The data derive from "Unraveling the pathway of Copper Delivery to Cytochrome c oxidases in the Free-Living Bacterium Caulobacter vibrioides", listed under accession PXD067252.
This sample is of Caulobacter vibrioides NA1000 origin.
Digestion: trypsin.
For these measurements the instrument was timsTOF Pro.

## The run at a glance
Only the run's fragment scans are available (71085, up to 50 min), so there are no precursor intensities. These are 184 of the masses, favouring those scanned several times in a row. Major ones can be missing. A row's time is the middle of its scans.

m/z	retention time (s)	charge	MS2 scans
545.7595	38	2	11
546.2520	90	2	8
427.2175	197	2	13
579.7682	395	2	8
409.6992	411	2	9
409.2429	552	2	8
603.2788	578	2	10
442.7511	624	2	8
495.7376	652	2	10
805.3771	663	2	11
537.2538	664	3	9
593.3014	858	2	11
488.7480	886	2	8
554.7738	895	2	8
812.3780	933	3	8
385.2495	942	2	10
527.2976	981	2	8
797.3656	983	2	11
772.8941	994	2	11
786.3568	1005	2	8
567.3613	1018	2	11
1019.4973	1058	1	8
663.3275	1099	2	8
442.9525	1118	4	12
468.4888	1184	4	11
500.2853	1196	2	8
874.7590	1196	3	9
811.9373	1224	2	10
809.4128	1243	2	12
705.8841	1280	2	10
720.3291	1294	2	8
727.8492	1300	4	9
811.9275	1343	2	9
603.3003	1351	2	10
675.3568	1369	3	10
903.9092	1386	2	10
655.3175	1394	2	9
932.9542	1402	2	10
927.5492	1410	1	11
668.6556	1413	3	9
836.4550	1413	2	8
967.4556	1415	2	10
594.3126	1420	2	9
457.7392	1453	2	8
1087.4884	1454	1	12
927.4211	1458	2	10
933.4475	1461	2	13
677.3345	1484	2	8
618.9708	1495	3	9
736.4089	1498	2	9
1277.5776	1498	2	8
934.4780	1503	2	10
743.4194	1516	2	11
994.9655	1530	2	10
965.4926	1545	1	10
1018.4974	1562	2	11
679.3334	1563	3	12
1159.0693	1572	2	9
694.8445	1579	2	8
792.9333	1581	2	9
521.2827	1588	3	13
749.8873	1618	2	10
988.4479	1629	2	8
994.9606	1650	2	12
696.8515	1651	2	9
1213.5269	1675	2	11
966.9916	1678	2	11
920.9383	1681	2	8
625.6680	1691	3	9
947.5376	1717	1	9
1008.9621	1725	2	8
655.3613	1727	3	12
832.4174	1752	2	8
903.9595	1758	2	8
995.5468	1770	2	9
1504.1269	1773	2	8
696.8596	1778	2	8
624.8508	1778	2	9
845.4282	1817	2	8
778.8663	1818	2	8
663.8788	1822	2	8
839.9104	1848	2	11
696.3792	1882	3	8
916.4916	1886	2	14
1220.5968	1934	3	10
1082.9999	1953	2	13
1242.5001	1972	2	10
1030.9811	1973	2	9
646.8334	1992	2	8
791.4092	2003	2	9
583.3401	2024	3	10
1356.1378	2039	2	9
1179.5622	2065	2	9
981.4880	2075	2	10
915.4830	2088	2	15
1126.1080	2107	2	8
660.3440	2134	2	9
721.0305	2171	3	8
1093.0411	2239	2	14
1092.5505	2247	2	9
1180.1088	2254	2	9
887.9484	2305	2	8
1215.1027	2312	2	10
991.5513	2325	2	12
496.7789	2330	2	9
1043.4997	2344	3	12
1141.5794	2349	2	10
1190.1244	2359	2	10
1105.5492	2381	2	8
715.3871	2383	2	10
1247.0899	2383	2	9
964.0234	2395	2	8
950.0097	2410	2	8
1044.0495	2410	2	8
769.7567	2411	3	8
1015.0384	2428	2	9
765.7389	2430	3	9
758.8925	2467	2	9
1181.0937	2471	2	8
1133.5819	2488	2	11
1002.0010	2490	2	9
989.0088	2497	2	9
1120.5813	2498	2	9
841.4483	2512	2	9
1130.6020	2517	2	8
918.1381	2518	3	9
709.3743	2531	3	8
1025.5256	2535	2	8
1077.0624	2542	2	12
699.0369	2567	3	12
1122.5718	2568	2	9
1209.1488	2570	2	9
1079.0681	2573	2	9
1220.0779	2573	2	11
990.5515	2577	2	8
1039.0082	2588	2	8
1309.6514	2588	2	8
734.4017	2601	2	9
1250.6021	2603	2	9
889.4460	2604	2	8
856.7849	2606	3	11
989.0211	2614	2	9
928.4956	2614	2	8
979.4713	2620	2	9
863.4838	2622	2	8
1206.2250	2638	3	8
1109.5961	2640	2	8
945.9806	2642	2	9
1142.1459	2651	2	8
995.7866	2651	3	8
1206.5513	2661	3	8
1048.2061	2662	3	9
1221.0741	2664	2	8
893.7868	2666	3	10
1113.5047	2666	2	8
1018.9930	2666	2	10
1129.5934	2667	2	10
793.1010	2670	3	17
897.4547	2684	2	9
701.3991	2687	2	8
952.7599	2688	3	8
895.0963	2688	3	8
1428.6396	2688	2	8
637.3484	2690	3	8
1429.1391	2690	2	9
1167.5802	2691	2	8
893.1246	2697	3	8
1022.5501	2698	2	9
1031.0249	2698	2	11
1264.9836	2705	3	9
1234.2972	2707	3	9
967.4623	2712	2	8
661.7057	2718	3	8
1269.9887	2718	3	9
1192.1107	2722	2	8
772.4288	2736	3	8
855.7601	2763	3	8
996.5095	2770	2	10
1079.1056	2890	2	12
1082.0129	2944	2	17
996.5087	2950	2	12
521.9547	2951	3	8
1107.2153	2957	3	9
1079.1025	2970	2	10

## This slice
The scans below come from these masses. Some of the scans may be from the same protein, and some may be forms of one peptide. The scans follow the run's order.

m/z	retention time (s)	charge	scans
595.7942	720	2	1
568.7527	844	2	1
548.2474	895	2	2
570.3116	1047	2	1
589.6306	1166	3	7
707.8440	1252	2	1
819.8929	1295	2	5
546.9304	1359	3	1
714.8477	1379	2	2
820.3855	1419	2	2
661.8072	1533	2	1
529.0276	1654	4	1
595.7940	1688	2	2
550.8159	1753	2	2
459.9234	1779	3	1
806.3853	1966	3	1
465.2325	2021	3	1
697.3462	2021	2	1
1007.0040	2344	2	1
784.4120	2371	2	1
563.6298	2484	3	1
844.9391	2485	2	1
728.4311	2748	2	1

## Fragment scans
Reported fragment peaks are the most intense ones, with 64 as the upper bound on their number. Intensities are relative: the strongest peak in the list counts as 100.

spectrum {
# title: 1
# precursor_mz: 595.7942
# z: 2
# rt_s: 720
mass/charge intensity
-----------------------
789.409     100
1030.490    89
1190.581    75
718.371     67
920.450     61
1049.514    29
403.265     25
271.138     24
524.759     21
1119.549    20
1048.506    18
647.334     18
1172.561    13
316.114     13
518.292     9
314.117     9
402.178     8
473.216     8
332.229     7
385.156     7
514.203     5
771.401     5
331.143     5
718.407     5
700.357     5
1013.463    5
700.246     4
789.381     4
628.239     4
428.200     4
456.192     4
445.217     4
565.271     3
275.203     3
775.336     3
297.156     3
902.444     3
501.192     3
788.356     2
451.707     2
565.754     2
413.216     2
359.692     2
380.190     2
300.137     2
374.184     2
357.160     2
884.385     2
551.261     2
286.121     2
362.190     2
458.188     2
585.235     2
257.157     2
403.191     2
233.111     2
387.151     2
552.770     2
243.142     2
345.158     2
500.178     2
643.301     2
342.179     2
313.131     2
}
Candidate peptides: {"AAQMAAEDAGKK": "very strong"}
Annotated peaks:
mz,ion
275.203,y2
332.229,y3
403.265,y4
518.292,y5
647.334,y6
718.371,y7
359.692,y7 2+
789.409,y8
920.450,y9
1048.506,y10
524.759,y10 2+
1119.549,y11
271.138,b3
402.178,b4
473.216,b5
700.357,y7-H2O
771.401,y8-H2O
902.444,y9-H2O
1030.490,y10-H2O
551.261,y11-H2O 2+
385.156,b4-NH3
456.192,b5-NH3
243.142,a3
374.184,a4
1190.581,precursor
316.114,internal AED
331.143,internal AQM
387.151,internal AAED

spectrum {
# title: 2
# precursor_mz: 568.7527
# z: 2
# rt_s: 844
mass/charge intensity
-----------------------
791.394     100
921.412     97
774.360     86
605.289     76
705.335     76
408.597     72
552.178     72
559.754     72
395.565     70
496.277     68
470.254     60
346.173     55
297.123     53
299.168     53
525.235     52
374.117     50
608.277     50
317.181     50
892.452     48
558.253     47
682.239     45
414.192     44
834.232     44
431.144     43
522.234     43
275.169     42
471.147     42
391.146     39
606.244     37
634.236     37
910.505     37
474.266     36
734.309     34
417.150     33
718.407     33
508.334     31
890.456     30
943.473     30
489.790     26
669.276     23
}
Candidate peptides: {"SQTDC(cam)AAVER": "strong"}
Annotated peaks:
mz,ion
474.266,y4
705.335,y6
921.412,y8
525.235,y9 2+
559.754,precursor-H2O 2+

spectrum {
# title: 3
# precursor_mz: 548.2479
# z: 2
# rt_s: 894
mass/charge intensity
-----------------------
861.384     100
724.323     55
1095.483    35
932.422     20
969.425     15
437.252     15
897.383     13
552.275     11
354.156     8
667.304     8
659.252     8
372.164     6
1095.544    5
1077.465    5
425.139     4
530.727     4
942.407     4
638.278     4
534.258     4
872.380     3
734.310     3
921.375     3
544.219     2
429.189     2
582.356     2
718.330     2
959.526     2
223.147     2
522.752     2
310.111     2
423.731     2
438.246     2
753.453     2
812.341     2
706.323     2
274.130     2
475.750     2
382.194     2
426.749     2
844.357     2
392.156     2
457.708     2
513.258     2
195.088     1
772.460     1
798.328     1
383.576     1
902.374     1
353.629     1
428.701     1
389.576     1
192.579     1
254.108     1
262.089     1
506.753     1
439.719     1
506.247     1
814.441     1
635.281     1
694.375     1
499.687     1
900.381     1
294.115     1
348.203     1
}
Candidate peptides: {"YAHGDDYVR": "very strong"}
Annotated peaks:
mz,ion
437.252,y3
552.275,y4
667.304,y5
724.323,y6
861.384,y7
932.422,y8
372.164,b3
429.189,b4
544.219,b5
659.252,b6
921.375,b8
534.258,y4-H2O
706.323,y6-H2O
844.357,y7-NH3
457.708,y8-H2O 2+
354.156,b3-H2O
1095.483,precursor
195.088,internal HG
425.139,internal HGDD

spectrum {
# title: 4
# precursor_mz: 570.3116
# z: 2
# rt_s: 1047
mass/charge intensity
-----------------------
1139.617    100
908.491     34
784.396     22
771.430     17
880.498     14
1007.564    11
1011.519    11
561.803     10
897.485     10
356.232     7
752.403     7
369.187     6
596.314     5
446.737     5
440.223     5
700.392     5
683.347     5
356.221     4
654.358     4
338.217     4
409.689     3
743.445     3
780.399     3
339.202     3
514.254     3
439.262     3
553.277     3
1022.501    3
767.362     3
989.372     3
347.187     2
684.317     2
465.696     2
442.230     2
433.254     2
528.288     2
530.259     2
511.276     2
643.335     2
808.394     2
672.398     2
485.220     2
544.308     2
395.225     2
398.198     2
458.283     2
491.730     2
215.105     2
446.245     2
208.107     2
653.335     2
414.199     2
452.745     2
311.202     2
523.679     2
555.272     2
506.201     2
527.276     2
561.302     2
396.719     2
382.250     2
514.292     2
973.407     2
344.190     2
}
Candidate peptides: {"KNITSGVAHVN": "very strong"}
Annotated peaks:
mz,ion
369.187,y3
440.223,y4
596.314,y6
683.347,y7
784.396,y8
897.485,y9
1011.519,y10
356.232,b3
544.308,b5
700.392,b7
771.430,b8
908.491,b9
1007.564,b10
215.105,y2-NH3
767.362,y8-NH3
338.217,b3-H2O
339.202,b3-NH3
439.262,b4-H2O
527.276,b5-NH3
446.245,b9-NH3 2+
672.398,a7
743.445,a8
880.498,a9
561.302,precursor-H2O 2+
561.803,precursor-NH3 2+
1139.617,precursor

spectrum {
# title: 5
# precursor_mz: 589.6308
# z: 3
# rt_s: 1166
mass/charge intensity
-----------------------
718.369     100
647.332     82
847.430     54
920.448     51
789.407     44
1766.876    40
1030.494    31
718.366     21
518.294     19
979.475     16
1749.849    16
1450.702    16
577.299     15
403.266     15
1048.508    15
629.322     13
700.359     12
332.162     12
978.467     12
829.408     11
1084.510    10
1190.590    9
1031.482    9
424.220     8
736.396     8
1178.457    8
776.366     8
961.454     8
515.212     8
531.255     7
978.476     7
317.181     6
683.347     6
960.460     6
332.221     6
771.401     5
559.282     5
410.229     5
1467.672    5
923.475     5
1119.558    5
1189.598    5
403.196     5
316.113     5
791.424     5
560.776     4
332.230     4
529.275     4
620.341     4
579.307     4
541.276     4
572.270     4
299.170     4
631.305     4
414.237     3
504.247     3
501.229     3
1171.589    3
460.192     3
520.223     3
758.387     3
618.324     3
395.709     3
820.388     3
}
Relative to scan 1, this peptide measures about 576.30 Da heavier. Recurring here: that scan's y4, y5, y6, y7, y8, y9, y10 and y11. Moved by the same mass: scan 1's b3 to 847.430 (b8 here), b4 to 978.467 (b9 here).
Candidate peptides: {"KSTPYAAQMAAEDAGKK": "very strong"}
Annotated peaks:
mz,ion
332.230,y3
403.266,y4
518.294,y5
647.332,y6
718.369,y7
789.407,y8
920.448,y9
1048.508,y10
1119.558,y11
1190.590,y12
1450.702,y14
776.366,y15 2+
317.181,b3
414.237,b4
577.299,b5
847.430,b8
424.220,b8 2+
978.467,b9
560.776,b11 2+
629.322,y6-H2O
700.359,y7-H2O
771.401,y8-H2O
1030.494,y10-H2O
299.170,b3-H2O
559.282,b5-H2O
631.305,b6-NH3
829.408,b8-H2O
960.460,b9-H2O
961.454,b9-NH3
1031.482,b10-H2O
1766.876,precursor
316.113,internal AED
332.162,internal PYA
403.196,internal PYAA
531.255,internal PYAAQ

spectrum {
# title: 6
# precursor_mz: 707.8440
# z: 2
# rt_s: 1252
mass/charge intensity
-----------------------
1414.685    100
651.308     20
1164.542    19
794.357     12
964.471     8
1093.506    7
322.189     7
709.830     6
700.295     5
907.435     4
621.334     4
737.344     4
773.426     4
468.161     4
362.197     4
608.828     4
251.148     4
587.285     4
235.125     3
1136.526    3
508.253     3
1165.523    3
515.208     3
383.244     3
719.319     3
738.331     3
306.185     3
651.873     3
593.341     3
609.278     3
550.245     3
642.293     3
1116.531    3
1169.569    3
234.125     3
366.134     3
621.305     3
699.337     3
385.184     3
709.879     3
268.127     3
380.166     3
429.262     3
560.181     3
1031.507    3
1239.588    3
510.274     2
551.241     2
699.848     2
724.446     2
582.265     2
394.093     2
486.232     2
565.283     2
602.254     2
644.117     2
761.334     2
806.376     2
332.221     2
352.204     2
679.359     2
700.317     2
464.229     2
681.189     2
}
Candidate peptides: {"LHAEGLGVSSDSDK": "very strong"}
Annotated peaks:
mz,ion
551.241,y5
737.344,y7
794.357,y8
907.435,y9
964.471,y10
1093.506,y11
1164.542,y12
651.308,y13 2+
251.148,b2
322.189,b3
508.253,b5
621.334,b6
719.319,y7-H2O
642.293,y13-H2O 2+
593.341,a6
699.337,precursor-NH3 2+
1414.685,precursor

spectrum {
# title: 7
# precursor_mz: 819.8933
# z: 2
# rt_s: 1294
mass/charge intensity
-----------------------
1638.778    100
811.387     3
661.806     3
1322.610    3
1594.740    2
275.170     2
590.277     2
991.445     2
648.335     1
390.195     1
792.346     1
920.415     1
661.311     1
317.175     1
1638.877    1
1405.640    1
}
Relative to scan 5, the neutral mass is about 128.10 Da lighter. Shifted by that mass: scan 5's y4 to 275.170 (y3 here), y5 to 390.195 (y4 here), y7 to 590.277 (y6 here), y8 to 661.311 (y7 here), y9 to 792.346 (y8 here).
Candidate peptides: {"KSTPYAAQMAAEDAGK": "very strong"}
Annotated peaks:
mz,ion
275.170,y3
390.195,y4
590.277,y6
661.311,y7
792.346,y8
920.415,y9
991.445,y10
1322.610,y13
661.806,y13 2+
648.335,b6
1405.640,y14-H2O
811.387,precursor-NH3 2+
1638.778,precursor

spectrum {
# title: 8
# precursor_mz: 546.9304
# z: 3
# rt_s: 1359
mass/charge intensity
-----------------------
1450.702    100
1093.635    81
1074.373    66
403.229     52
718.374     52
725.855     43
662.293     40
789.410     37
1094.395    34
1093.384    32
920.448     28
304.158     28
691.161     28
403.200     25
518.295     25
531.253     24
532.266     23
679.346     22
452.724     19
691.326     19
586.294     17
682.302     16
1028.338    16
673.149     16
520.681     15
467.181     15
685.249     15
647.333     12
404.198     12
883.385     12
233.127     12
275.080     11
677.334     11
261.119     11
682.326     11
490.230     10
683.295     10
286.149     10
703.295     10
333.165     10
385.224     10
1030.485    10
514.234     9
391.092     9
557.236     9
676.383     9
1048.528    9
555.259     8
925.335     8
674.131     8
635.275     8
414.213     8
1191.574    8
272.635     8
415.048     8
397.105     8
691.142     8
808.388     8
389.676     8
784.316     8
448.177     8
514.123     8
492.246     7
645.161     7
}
Compared with scan 5, the neutral mass is about 128.10 Da lighter. Recurring here: scan 5's y5, y6, y7, y8, y9 and y14.
Candidate peptides: {"STPYAAQMAAEDAGKK": "very strong"}
Annotated peaks:
mz,ion
518.295,y5
647.333,y6
718.374,y7
789.410,y8
920.448,y9
677.334,y13 2+
1450.702,y14
725.855,y14 2+
403.200,internal PYAA
662.293,internal PYAAQM

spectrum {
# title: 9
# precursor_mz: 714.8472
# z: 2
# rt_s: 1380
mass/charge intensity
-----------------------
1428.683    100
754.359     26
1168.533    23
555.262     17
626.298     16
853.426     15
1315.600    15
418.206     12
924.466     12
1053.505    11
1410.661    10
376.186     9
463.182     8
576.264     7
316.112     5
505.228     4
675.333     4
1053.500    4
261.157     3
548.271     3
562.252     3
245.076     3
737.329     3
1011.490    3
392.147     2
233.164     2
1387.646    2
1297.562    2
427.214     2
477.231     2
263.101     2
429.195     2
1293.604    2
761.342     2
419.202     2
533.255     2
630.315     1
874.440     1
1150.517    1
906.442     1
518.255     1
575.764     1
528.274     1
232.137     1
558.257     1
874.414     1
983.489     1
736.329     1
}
Candidate peptides: {"IFDEAVQAHGEGR": "very strong"}
Annotated peaks:
mz,ion
232.137,y2
418.206,y4
555.262,y5
626.298,y6
754.359,y7
853.426,y8
427.214,y8 2+
924.466,y9
1053.505,y10
1168.533,y11
1315.600,y12
261.157,b2
376.186,b3
505.228,b4
576.264,b5
675.333,b6
874.440,b8
1011.490,b9
737.329,y7-NH3
906.442,y9-H2O
518.255,y10-H2O 2+
1150.517,y11-H2O
575.764,y11-H2O 2+
558.257,b5-H2O
233.164,a2
477.231,a4
548.271,a5
983.489,a9
1428.683,precursor
245.076,internal DE
263.101,internal FD
316.112,internal DEA
392.147,internal FDE
463.182,internal FDEA

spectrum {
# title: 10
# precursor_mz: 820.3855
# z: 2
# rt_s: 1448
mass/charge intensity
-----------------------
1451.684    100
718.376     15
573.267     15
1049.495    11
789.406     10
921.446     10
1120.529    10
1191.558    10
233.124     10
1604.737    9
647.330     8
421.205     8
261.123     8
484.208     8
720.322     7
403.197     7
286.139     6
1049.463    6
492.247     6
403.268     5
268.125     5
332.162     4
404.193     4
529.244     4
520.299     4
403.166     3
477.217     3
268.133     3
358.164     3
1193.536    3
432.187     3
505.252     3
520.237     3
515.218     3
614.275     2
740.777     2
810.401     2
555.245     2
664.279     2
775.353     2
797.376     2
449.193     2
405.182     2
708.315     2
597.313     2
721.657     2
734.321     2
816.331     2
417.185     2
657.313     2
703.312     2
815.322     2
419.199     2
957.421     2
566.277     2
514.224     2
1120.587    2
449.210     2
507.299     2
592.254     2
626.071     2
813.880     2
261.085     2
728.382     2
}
Compared with scan 8, the neutral mass is about 0.99 Da heavier. Shared peaks include that scan's y6, y7 and y8. Shifted by that mass: scan 8's y14 to 1451.684.
Candidate peptides: {"STPYAAQ(deam)MAAEDAGKK": "very strong"}
Annotated peaks:
mz,ion
403.268,y4
647.330,y6
718.376,y7
789.406,y8
1049.495,y10
1120.529,y11
1191.558,y12
1451.684,y14
286.139,b3
449.210,b4
520.237,b5
720.322,b7
268.133,b3-H2O
573.267,b6-H2O
421.205,a4
492.247,a5
261.123,internal PY
332.162,internal PYA
403.166,internal AAQ(deam)M
403.197,internal PYAA

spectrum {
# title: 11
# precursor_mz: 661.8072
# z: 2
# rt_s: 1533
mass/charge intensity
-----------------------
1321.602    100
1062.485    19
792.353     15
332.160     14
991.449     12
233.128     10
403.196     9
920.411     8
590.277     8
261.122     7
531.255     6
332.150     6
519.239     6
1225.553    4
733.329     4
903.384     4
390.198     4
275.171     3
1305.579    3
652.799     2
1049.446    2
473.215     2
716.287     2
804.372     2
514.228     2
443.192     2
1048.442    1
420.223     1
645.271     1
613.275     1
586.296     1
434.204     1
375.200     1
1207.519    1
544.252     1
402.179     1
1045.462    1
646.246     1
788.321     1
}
Compared with scan 7, the neutral mass is about 316.17 Da lighter. Shared peaks include scan 7's y3, y4, y6, y8, y9 and y10. Shifted by that mass: that scan's b6 to 332.160 (b3 here).
Candidate peptides: {"PYAAQMAAEDAGK": "very strong"}
Annotated peaks:
mz,ion
275.171,y3
390.198,y4
519.239,y5
590.277,y6
792.353,y8
920.411,y9
991.449,y10
1062.485,y11
1225.553,y12
613.275,y12 2+
261.122,b2
332.160,b3
403.196,b4
531.255,b5
733.329,b7
804.372,b8
1048.442,b10
903.384,y9-NH3
1045.462,y11-NH3
514.228,b5-NH3
645.271,b6-NH3
233.128,a2
375.200,a4
652.799,precursor-H2O 2+
402.179,internal AAQM
434.204,internal YAAQ
1049.446,b10 M+1

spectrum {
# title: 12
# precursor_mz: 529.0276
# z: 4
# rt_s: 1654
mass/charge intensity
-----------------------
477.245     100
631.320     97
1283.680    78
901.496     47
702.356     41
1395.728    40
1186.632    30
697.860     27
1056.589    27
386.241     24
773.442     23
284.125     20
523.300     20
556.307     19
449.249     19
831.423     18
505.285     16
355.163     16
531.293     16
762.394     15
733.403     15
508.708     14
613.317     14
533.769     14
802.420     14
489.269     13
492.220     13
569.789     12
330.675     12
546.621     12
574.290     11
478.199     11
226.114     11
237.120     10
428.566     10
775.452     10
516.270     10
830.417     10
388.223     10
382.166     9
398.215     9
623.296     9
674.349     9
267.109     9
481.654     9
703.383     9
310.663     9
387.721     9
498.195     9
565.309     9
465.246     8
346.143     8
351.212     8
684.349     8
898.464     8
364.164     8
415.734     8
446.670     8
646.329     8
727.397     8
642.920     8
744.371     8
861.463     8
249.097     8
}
Candidate peptides: {"HEPLPGAQPGEVAGHLHPAAK": "very strong"}
Annotated peaks:
mz,ion
386.241,y4
523.300,y5
773.442,y7
415.734,y8 2+
901.496,y9
565.309,y11 2+
1186.632,y12
1283.680,y13
428.566,y13 3+
267.109,b2
364.164,b3
477.245,b4
574.290,b5
631.320,b6
702.356,b7
830.417,b8
556.307,y11-H2O 2+
697.860,y14-NH3 2+
249.097,b2-H2O
613.317,b6-H2O
684.349,b7-H2O
449.249,a4
802.420,a8
284.125,internal PGE

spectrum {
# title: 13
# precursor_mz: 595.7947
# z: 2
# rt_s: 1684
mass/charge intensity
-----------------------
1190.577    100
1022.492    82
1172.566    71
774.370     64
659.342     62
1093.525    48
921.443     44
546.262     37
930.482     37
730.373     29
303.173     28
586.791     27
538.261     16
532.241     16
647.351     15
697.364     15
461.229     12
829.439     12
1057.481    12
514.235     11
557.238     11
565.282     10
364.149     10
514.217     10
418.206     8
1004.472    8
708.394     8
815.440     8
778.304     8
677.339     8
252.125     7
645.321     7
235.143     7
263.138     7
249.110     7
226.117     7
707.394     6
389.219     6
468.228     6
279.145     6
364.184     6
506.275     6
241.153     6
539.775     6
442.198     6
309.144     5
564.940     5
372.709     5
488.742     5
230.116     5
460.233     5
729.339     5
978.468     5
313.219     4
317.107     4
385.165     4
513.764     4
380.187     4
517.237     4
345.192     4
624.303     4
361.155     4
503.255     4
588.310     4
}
Candidate peptides: {"PATFDIQDGAR": "strong"}
Annotated peaks:
mz,ion
303.173,y3
418.206,y4
546.262,y5
659.342,y6
774.370,y7
921.443,y8
461.229,y8 2+
1022.492,y9
1093.525,y10
532.241,b5
645.321,b6
1004.472,y9-H2O
538.261,y10-H2O 2+
514.235,b5-H2O
586.791,precursor-H2O 2+
1190.577,precursor
364.149,internal TFD

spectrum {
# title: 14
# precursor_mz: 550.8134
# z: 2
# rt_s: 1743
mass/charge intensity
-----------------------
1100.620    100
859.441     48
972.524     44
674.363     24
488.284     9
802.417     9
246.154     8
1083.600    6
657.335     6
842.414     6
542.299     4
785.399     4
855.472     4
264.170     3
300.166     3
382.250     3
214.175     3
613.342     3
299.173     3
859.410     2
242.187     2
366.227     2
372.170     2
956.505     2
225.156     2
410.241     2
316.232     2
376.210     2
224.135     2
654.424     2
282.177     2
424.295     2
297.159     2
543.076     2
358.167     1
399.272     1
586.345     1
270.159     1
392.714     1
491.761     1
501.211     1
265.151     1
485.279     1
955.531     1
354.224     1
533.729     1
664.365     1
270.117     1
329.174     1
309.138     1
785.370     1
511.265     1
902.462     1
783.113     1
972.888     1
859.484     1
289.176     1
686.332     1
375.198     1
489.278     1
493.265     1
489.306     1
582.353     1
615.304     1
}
Candidate peptides: {"KLGQWLEAR": "very strong"}
Annotated peaks:
mz,ion
246.154,y2
375.198,y3
488.284,y4
674.363,y5
802.417,y6
859.441,y7
972.524,y8
242.187,b2
613.342,b5
855.472,b7
358.167,y3-NH3
657.335,y5-NH3
329.174,y5-NH3 2+
785.399,y6-NH3
392.714,y6-H2O 2+
842.414,y7-NH3
225.156,b2-NH3
282.177,b3-NH3
410.241,b4-NH3
542.299,precursor-NH3 2+
1100.620,precursor
299.173,internal LGQ

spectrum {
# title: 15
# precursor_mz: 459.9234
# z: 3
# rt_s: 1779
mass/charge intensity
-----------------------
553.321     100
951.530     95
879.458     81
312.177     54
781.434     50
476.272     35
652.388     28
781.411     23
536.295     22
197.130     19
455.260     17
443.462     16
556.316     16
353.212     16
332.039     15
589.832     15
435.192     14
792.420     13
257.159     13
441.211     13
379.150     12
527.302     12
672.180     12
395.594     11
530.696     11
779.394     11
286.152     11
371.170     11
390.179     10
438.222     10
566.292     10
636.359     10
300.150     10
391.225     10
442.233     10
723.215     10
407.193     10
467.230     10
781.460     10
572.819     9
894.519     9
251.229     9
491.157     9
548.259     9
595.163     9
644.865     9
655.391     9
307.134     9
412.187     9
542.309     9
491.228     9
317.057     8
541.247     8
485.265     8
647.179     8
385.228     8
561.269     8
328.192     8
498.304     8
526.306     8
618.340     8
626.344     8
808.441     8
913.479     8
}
Candidate peptides: {"AAGAGVGLEVIQHR": "very strong"}
Annotated peaks:
mz,ion
312.177,y2
553.321,y4
652.388,y5
781.434,y6
391.225,y6 2+
894.519,y7
951.530,y8
476.272,y8 2+
589.832,y11 2+
618.340,y12 2+
536.295,y4-NH3
644.865,y13-H2O 2+

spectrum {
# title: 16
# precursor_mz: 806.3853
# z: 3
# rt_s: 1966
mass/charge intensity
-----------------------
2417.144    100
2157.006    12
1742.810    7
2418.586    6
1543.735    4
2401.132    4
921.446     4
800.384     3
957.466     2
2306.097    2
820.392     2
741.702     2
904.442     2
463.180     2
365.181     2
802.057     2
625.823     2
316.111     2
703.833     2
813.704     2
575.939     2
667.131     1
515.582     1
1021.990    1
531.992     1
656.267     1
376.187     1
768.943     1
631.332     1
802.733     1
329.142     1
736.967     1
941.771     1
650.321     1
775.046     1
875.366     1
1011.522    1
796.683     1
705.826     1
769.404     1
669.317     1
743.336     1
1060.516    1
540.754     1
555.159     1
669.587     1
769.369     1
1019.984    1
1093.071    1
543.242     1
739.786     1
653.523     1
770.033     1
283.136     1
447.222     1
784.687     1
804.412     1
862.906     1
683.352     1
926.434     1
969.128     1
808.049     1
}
Relative to scan 9, the neutral mass is about 988.45 Da heavier. Recurring here: that scan's b3. Shifted by that mass, divided by the ion's charge: scan 9's y5 to 1543.735 (y14 here), y7 to 1742.810 (y16 here), y8 2+ to 921.446 (y17 2+ here), y11 to 2157.006 (y20 here).
Candidate peptides: {"IFDEAVQAHGEGRLDEAEAGFR": "strong"}
Annotated peaks:
mz,ion
650.321,y6
703.833,y13 2+
1543.735,y14
1742.810,y16
921.446,y17 2+
2157.006,y20
376.187,b3
1019.984,b19 2+
862.906,y16-H2O 2+
800.384,precursor-H2O 3+
2417.144,precursor

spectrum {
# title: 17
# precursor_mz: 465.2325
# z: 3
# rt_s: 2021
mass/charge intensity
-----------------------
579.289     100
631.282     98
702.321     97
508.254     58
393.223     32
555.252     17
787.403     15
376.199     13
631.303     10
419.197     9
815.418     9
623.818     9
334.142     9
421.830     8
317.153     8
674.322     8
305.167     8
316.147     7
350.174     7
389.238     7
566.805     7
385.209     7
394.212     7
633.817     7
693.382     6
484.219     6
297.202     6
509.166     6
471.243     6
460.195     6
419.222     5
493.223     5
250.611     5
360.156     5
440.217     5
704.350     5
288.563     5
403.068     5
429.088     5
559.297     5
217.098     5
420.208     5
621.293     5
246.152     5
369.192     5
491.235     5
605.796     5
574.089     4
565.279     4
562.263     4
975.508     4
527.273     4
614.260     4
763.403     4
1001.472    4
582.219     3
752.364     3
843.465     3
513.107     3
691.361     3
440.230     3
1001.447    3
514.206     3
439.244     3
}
Candidate peptides: {"FDRPDAIADFAR": "very strong"}
Annotated peaks:
mz,ion
246.152,y2
393.223,y3
508.254,y4
579.289,y5
763.403,y7
975.508,y9
623.818,y11 2+
419.197,b3
631.282,b5
316.147,b5 2+
702.321,b6
815.418,b7
1001.472,b9
376.199,y3-NH3
491.235,y4-NH3
562.263,y5-NH3
614.260,b5-NH3
674.322,a6
334.142,internal ADF
484.219,internal DRPD

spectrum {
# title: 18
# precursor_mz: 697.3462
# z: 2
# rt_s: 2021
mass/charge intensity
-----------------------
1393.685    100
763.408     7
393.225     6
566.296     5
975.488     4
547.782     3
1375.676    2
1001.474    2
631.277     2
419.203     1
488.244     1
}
The same neutral mass as scan 17, in a different charge state and at about the same time. The peaks in common include scan 17's b3, b5, b9, y3, y7 and y9.
Candidate peptides: {"FDRPDAIADFAR": "strong"}
Annotated peaks:
mz,ion
393.225,y3
763.408,y7
975.488,y9
488.244,y9 2+
566.296,y10 2+
419.203,b3
631.277,b5
1001.474,b9
1393.685,precursor

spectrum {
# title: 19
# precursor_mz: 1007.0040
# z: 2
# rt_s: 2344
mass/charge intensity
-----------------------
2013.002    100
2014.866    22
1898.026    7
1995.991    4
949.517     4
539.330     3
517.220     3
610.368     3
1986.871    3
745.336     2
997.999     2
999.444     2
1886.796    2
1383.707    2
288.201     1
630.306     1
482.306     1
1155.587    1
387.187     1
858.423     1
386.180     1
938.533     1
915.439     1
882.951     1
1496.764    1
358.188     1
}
Candidate peptides: {"FTHMLDLGC(cam)GTGLAGPPLR": "very strong"}
Annotated peaks:
mz,ion
288.201,y2
482.306,y4
539.330,y5
610.368,y6
938.533,y10
1155.587,y12
1383.707,y14
1496.764,y15
882.951,y17 2+
386.180,b3
517.220,b4
630.306,b5
745.336,b6
858.423,b7
915.439,b8
358.188,a3
997.999,precursor-H2O 2+
2013.002,precursor

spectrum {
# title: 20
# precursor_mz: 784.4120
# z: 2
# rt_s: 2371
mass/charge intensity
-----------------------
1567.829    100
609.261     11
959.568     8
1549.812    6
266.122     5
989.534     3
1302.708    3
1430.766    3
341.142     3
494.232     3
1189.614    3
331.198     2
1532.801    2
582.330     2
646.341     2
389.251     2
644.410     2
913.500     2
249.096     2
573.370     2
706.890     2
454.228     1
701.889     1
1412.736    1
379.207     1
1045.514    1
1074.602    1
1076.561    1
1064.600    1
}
Candidate peptides: {"HQLDDPAFAALLTR": "very strong"}
Annotated peaks:
mz,ion
389.251,y3
573.370,y5
644.410,y6
959.568,y9
1074.602,y10
1189.614,y11
1302.708,y12
1430.766,y13
266.122,b2
379.207,b3
494.232,b4
609.261,b5
1412.736,y13-H2O
706.890,y13-H2O 2+
249.096,b2-NH3
1567.829,precursor

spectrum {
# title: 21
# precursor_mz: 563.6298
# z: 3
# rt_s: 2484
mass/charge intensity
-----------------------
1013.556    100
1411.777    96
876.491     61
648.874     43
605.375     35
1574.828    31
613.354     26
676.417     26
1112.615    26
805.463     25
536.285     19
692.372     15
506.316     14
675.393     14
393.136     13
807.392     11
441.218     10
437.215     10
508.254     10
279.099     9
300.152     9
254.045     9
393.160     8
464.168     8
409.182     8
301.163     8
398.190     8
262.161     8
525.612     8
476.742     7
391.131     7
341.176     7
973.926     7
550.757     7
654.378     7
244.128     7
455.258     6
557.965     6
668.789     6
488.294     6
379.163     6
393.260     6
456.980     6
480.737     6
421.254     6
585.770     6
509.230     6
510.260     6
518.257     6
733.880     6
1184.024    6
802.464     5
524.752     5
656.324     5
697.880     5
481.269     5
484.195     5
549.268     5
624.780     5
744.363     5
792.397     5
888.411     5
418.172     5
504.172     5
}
Candidate peptides: {"GGYDALVHAEAVAFLR": "very strong"}
Annotated peaks:
mz,ion
506.316,y4
605.375,y5
676.417,y6
805.463,y7
876.491,y8
1013.556,y9
1112.615,y10
613.354,y11 2+
648.874,y12 2+
1411.777,y13
1574.828,y14
525.612,y14 3+
393.136,b4
464.168,b5
488.294,y4-H2O
697.880,y13-NH3 2+
398.190,b8-H2O 2+
557.965,precursor-NH3 3+
279.099,internal YD
409.182,internal HAEA
421.254,internal ALVH
437.215,internal VHAE

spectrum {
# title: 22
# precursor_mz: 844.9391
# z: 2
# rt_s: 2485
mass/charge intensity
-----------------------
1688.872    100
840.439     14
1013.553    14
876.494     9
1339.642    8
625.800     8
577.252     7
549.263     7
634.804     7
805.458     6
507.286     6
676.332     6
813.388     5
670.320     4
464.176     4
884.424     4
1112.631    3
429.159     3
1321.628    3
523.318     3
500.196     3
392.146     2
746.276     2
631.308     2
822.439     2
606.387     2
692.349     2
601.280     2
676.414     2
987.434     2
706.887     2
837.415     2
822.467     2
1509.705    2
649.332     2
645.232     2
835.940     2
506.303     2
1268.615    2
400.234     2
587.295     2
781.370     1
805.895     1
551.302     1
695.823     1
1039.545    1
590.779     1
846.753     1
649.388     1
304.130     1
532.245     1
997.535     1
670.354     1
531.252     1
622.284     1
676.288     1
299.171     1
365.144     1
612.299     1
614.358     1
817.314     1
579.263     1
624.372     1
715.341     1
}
The same neutral mass as scan 21, in a different charge state and at about the same time. Shared peaks include that scan's b5, y6, y7, y8, y9 and y10.
Candidate peptides: {"GGYDALVHAEAVAFLR": "strong"}
Annotated peaks:
mz,ion
506.303,y4
676.414,y6
805.458,y7
876.494,y8
1013.553,y9
507.286,y9 2+
1112.631,y10
464.176,b5
577.252,b6
676.332,b7
813.388,b8
884.424,b9
692.349,b14-H2O 2+
549.263,a6
835.940,precursor-H2O 2+
1688.872,precursor

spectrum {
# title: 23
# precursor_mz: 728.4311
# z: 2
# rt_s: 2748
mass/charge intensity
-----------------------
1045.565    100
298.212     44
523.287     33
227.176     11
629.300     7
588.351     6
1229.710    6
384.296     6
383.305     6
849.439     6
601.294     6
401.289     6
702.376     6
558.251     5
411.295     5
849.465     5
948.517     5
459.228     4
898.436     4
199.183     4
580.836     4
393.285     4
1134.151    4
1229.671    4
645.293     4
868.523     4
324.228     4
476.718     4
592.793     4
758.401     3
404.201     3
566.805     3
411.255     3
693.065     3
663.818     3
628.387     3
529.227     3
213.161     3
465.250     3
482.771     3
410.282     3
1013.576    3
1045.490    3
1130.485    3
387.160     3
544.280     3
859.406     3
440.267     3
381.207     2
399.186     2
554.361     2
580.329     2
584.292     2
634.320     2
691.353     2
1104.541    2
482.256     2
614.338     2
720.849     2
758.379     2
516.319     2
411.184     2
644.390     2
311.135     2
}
Candidate peptides: {"LLALPVFDADLLR": "very strong"}
Annotated peaks:
mz,ion
401.289,y3
516.319,y4
702.376,y6
849.439,y7
948.517,y8
1045.565,y9
523.287,y9 2+
1229.671,y11
227.176,b2
298.212,b3
411.295,b4
393.285,b4-H2O
199.183,a2

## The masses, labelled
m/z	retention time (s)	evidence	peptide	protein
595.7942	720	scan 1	AAQMAAEDAGKK	rpsK
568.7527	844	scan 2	SQTDC(cam)AAVER	Tetratricopeptide repeat family protein (A0A0H3C9K2)
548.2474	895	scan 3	YAHGDDYVR	SAM-dependent methyltransferase (A0A0H3CA07)
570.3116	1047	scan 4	KNITSGVAHVN	rpsK
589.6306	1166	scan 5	KSTPYAAQMAAEDAGKK	rpsK
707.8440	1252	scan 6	LHAEGLGVSSDSDK	Tetratricopeptide repeat family protein (A0A0H3C9K2)
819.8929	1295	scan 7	KSTPYAAQMAAEDAGK	rpsK
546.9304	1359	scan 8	STPYAAQMAAEDAGKK	rpsK
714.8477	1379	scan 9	IFDEAVQAHGEGR	SAM-dependent methyltransferase (A0A0H3CA07)
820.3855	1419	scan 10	STPYAAQ(deam)MAAEDAGKK	rpsK
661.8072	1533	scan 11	PYAAQMAAEDAGK	rpsK
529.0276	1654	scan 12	HEPLPGAQPGEVAGHLHPAAK	DNA ligase-associated metallophosphoesterase (A0A0H3CB61)
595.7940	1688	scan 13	PATFDIQDGAR	-
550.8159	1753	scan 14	KLGQWLEAR	SAM-dependent methyltransferase (A0A0H3CA07)
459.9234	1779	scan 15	AAGAGVGLEVIQHR	SAM-dependent methyltransferase (A0A0H3CA07)
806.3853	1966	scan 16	IFDEAVQAHGEGRLDEAEAGFR	SAM-dependent methyltransferase (A0A0H3CA07)
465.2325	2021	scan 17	FDRPDAIADFAR	Beta-xylanase (A0A0H3CBI1)
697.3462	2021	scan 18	FDRPDAIADFAR	Beta-xylanase (A0A0H3CBI1)
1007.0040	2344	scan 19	FTHMLDLGC(cam)GTGLAGPPLR	SAM-dependent methyltransferase (A0A0H3CA07)
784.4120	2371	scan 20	HQLDDPAFAALLTR	Beta-xylanase (A0A0H3CBI1)
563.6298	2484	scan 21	GGYDALVHAEAVAFLR	SAM-dependent methyltransferase (A0A0H3CA07)
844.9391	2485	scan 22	GGYDALVHAEAVAFLR	SAM-dependent methyltransferase (A0A0H3CA07)
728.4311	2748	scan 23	LLALPVFDADLLR	ABC2-family membrane transporter (A0A0H3C7U3)

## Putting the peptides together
- Scans 1, 4, 5, 7, 8, 10 and 11: 6 peptides of Small ribosomal subunit protein uS11 (rpsK, B8H4F7). These scans cover residues 14-24 and 57-73 of its 129 residues.
- Scans 2 and 6: 2 peptides of Tetratricopeptide repeat family protein (CCNA_02120, A0A0H3C9K2). These scans cover residues 28-37 and 198-211 of its 322 residues.
- Scans 3, 9, 14, 15, 16, 19, 21 and 22: 7 peptides of SAM-dependent methyltransferase (CCNA_02530, A0A0H3CA07). These scans cover residues 9-30, 168-176, 241-259, 282-297 and 354-376 of its 401 residues.
- Scans 17, 18 and 20: 2 peptides of Beta-xylanase (CCNA_03137, A0A0H3CBI1). These scans cover residues 48-61 and 86-97 of its 352 residues.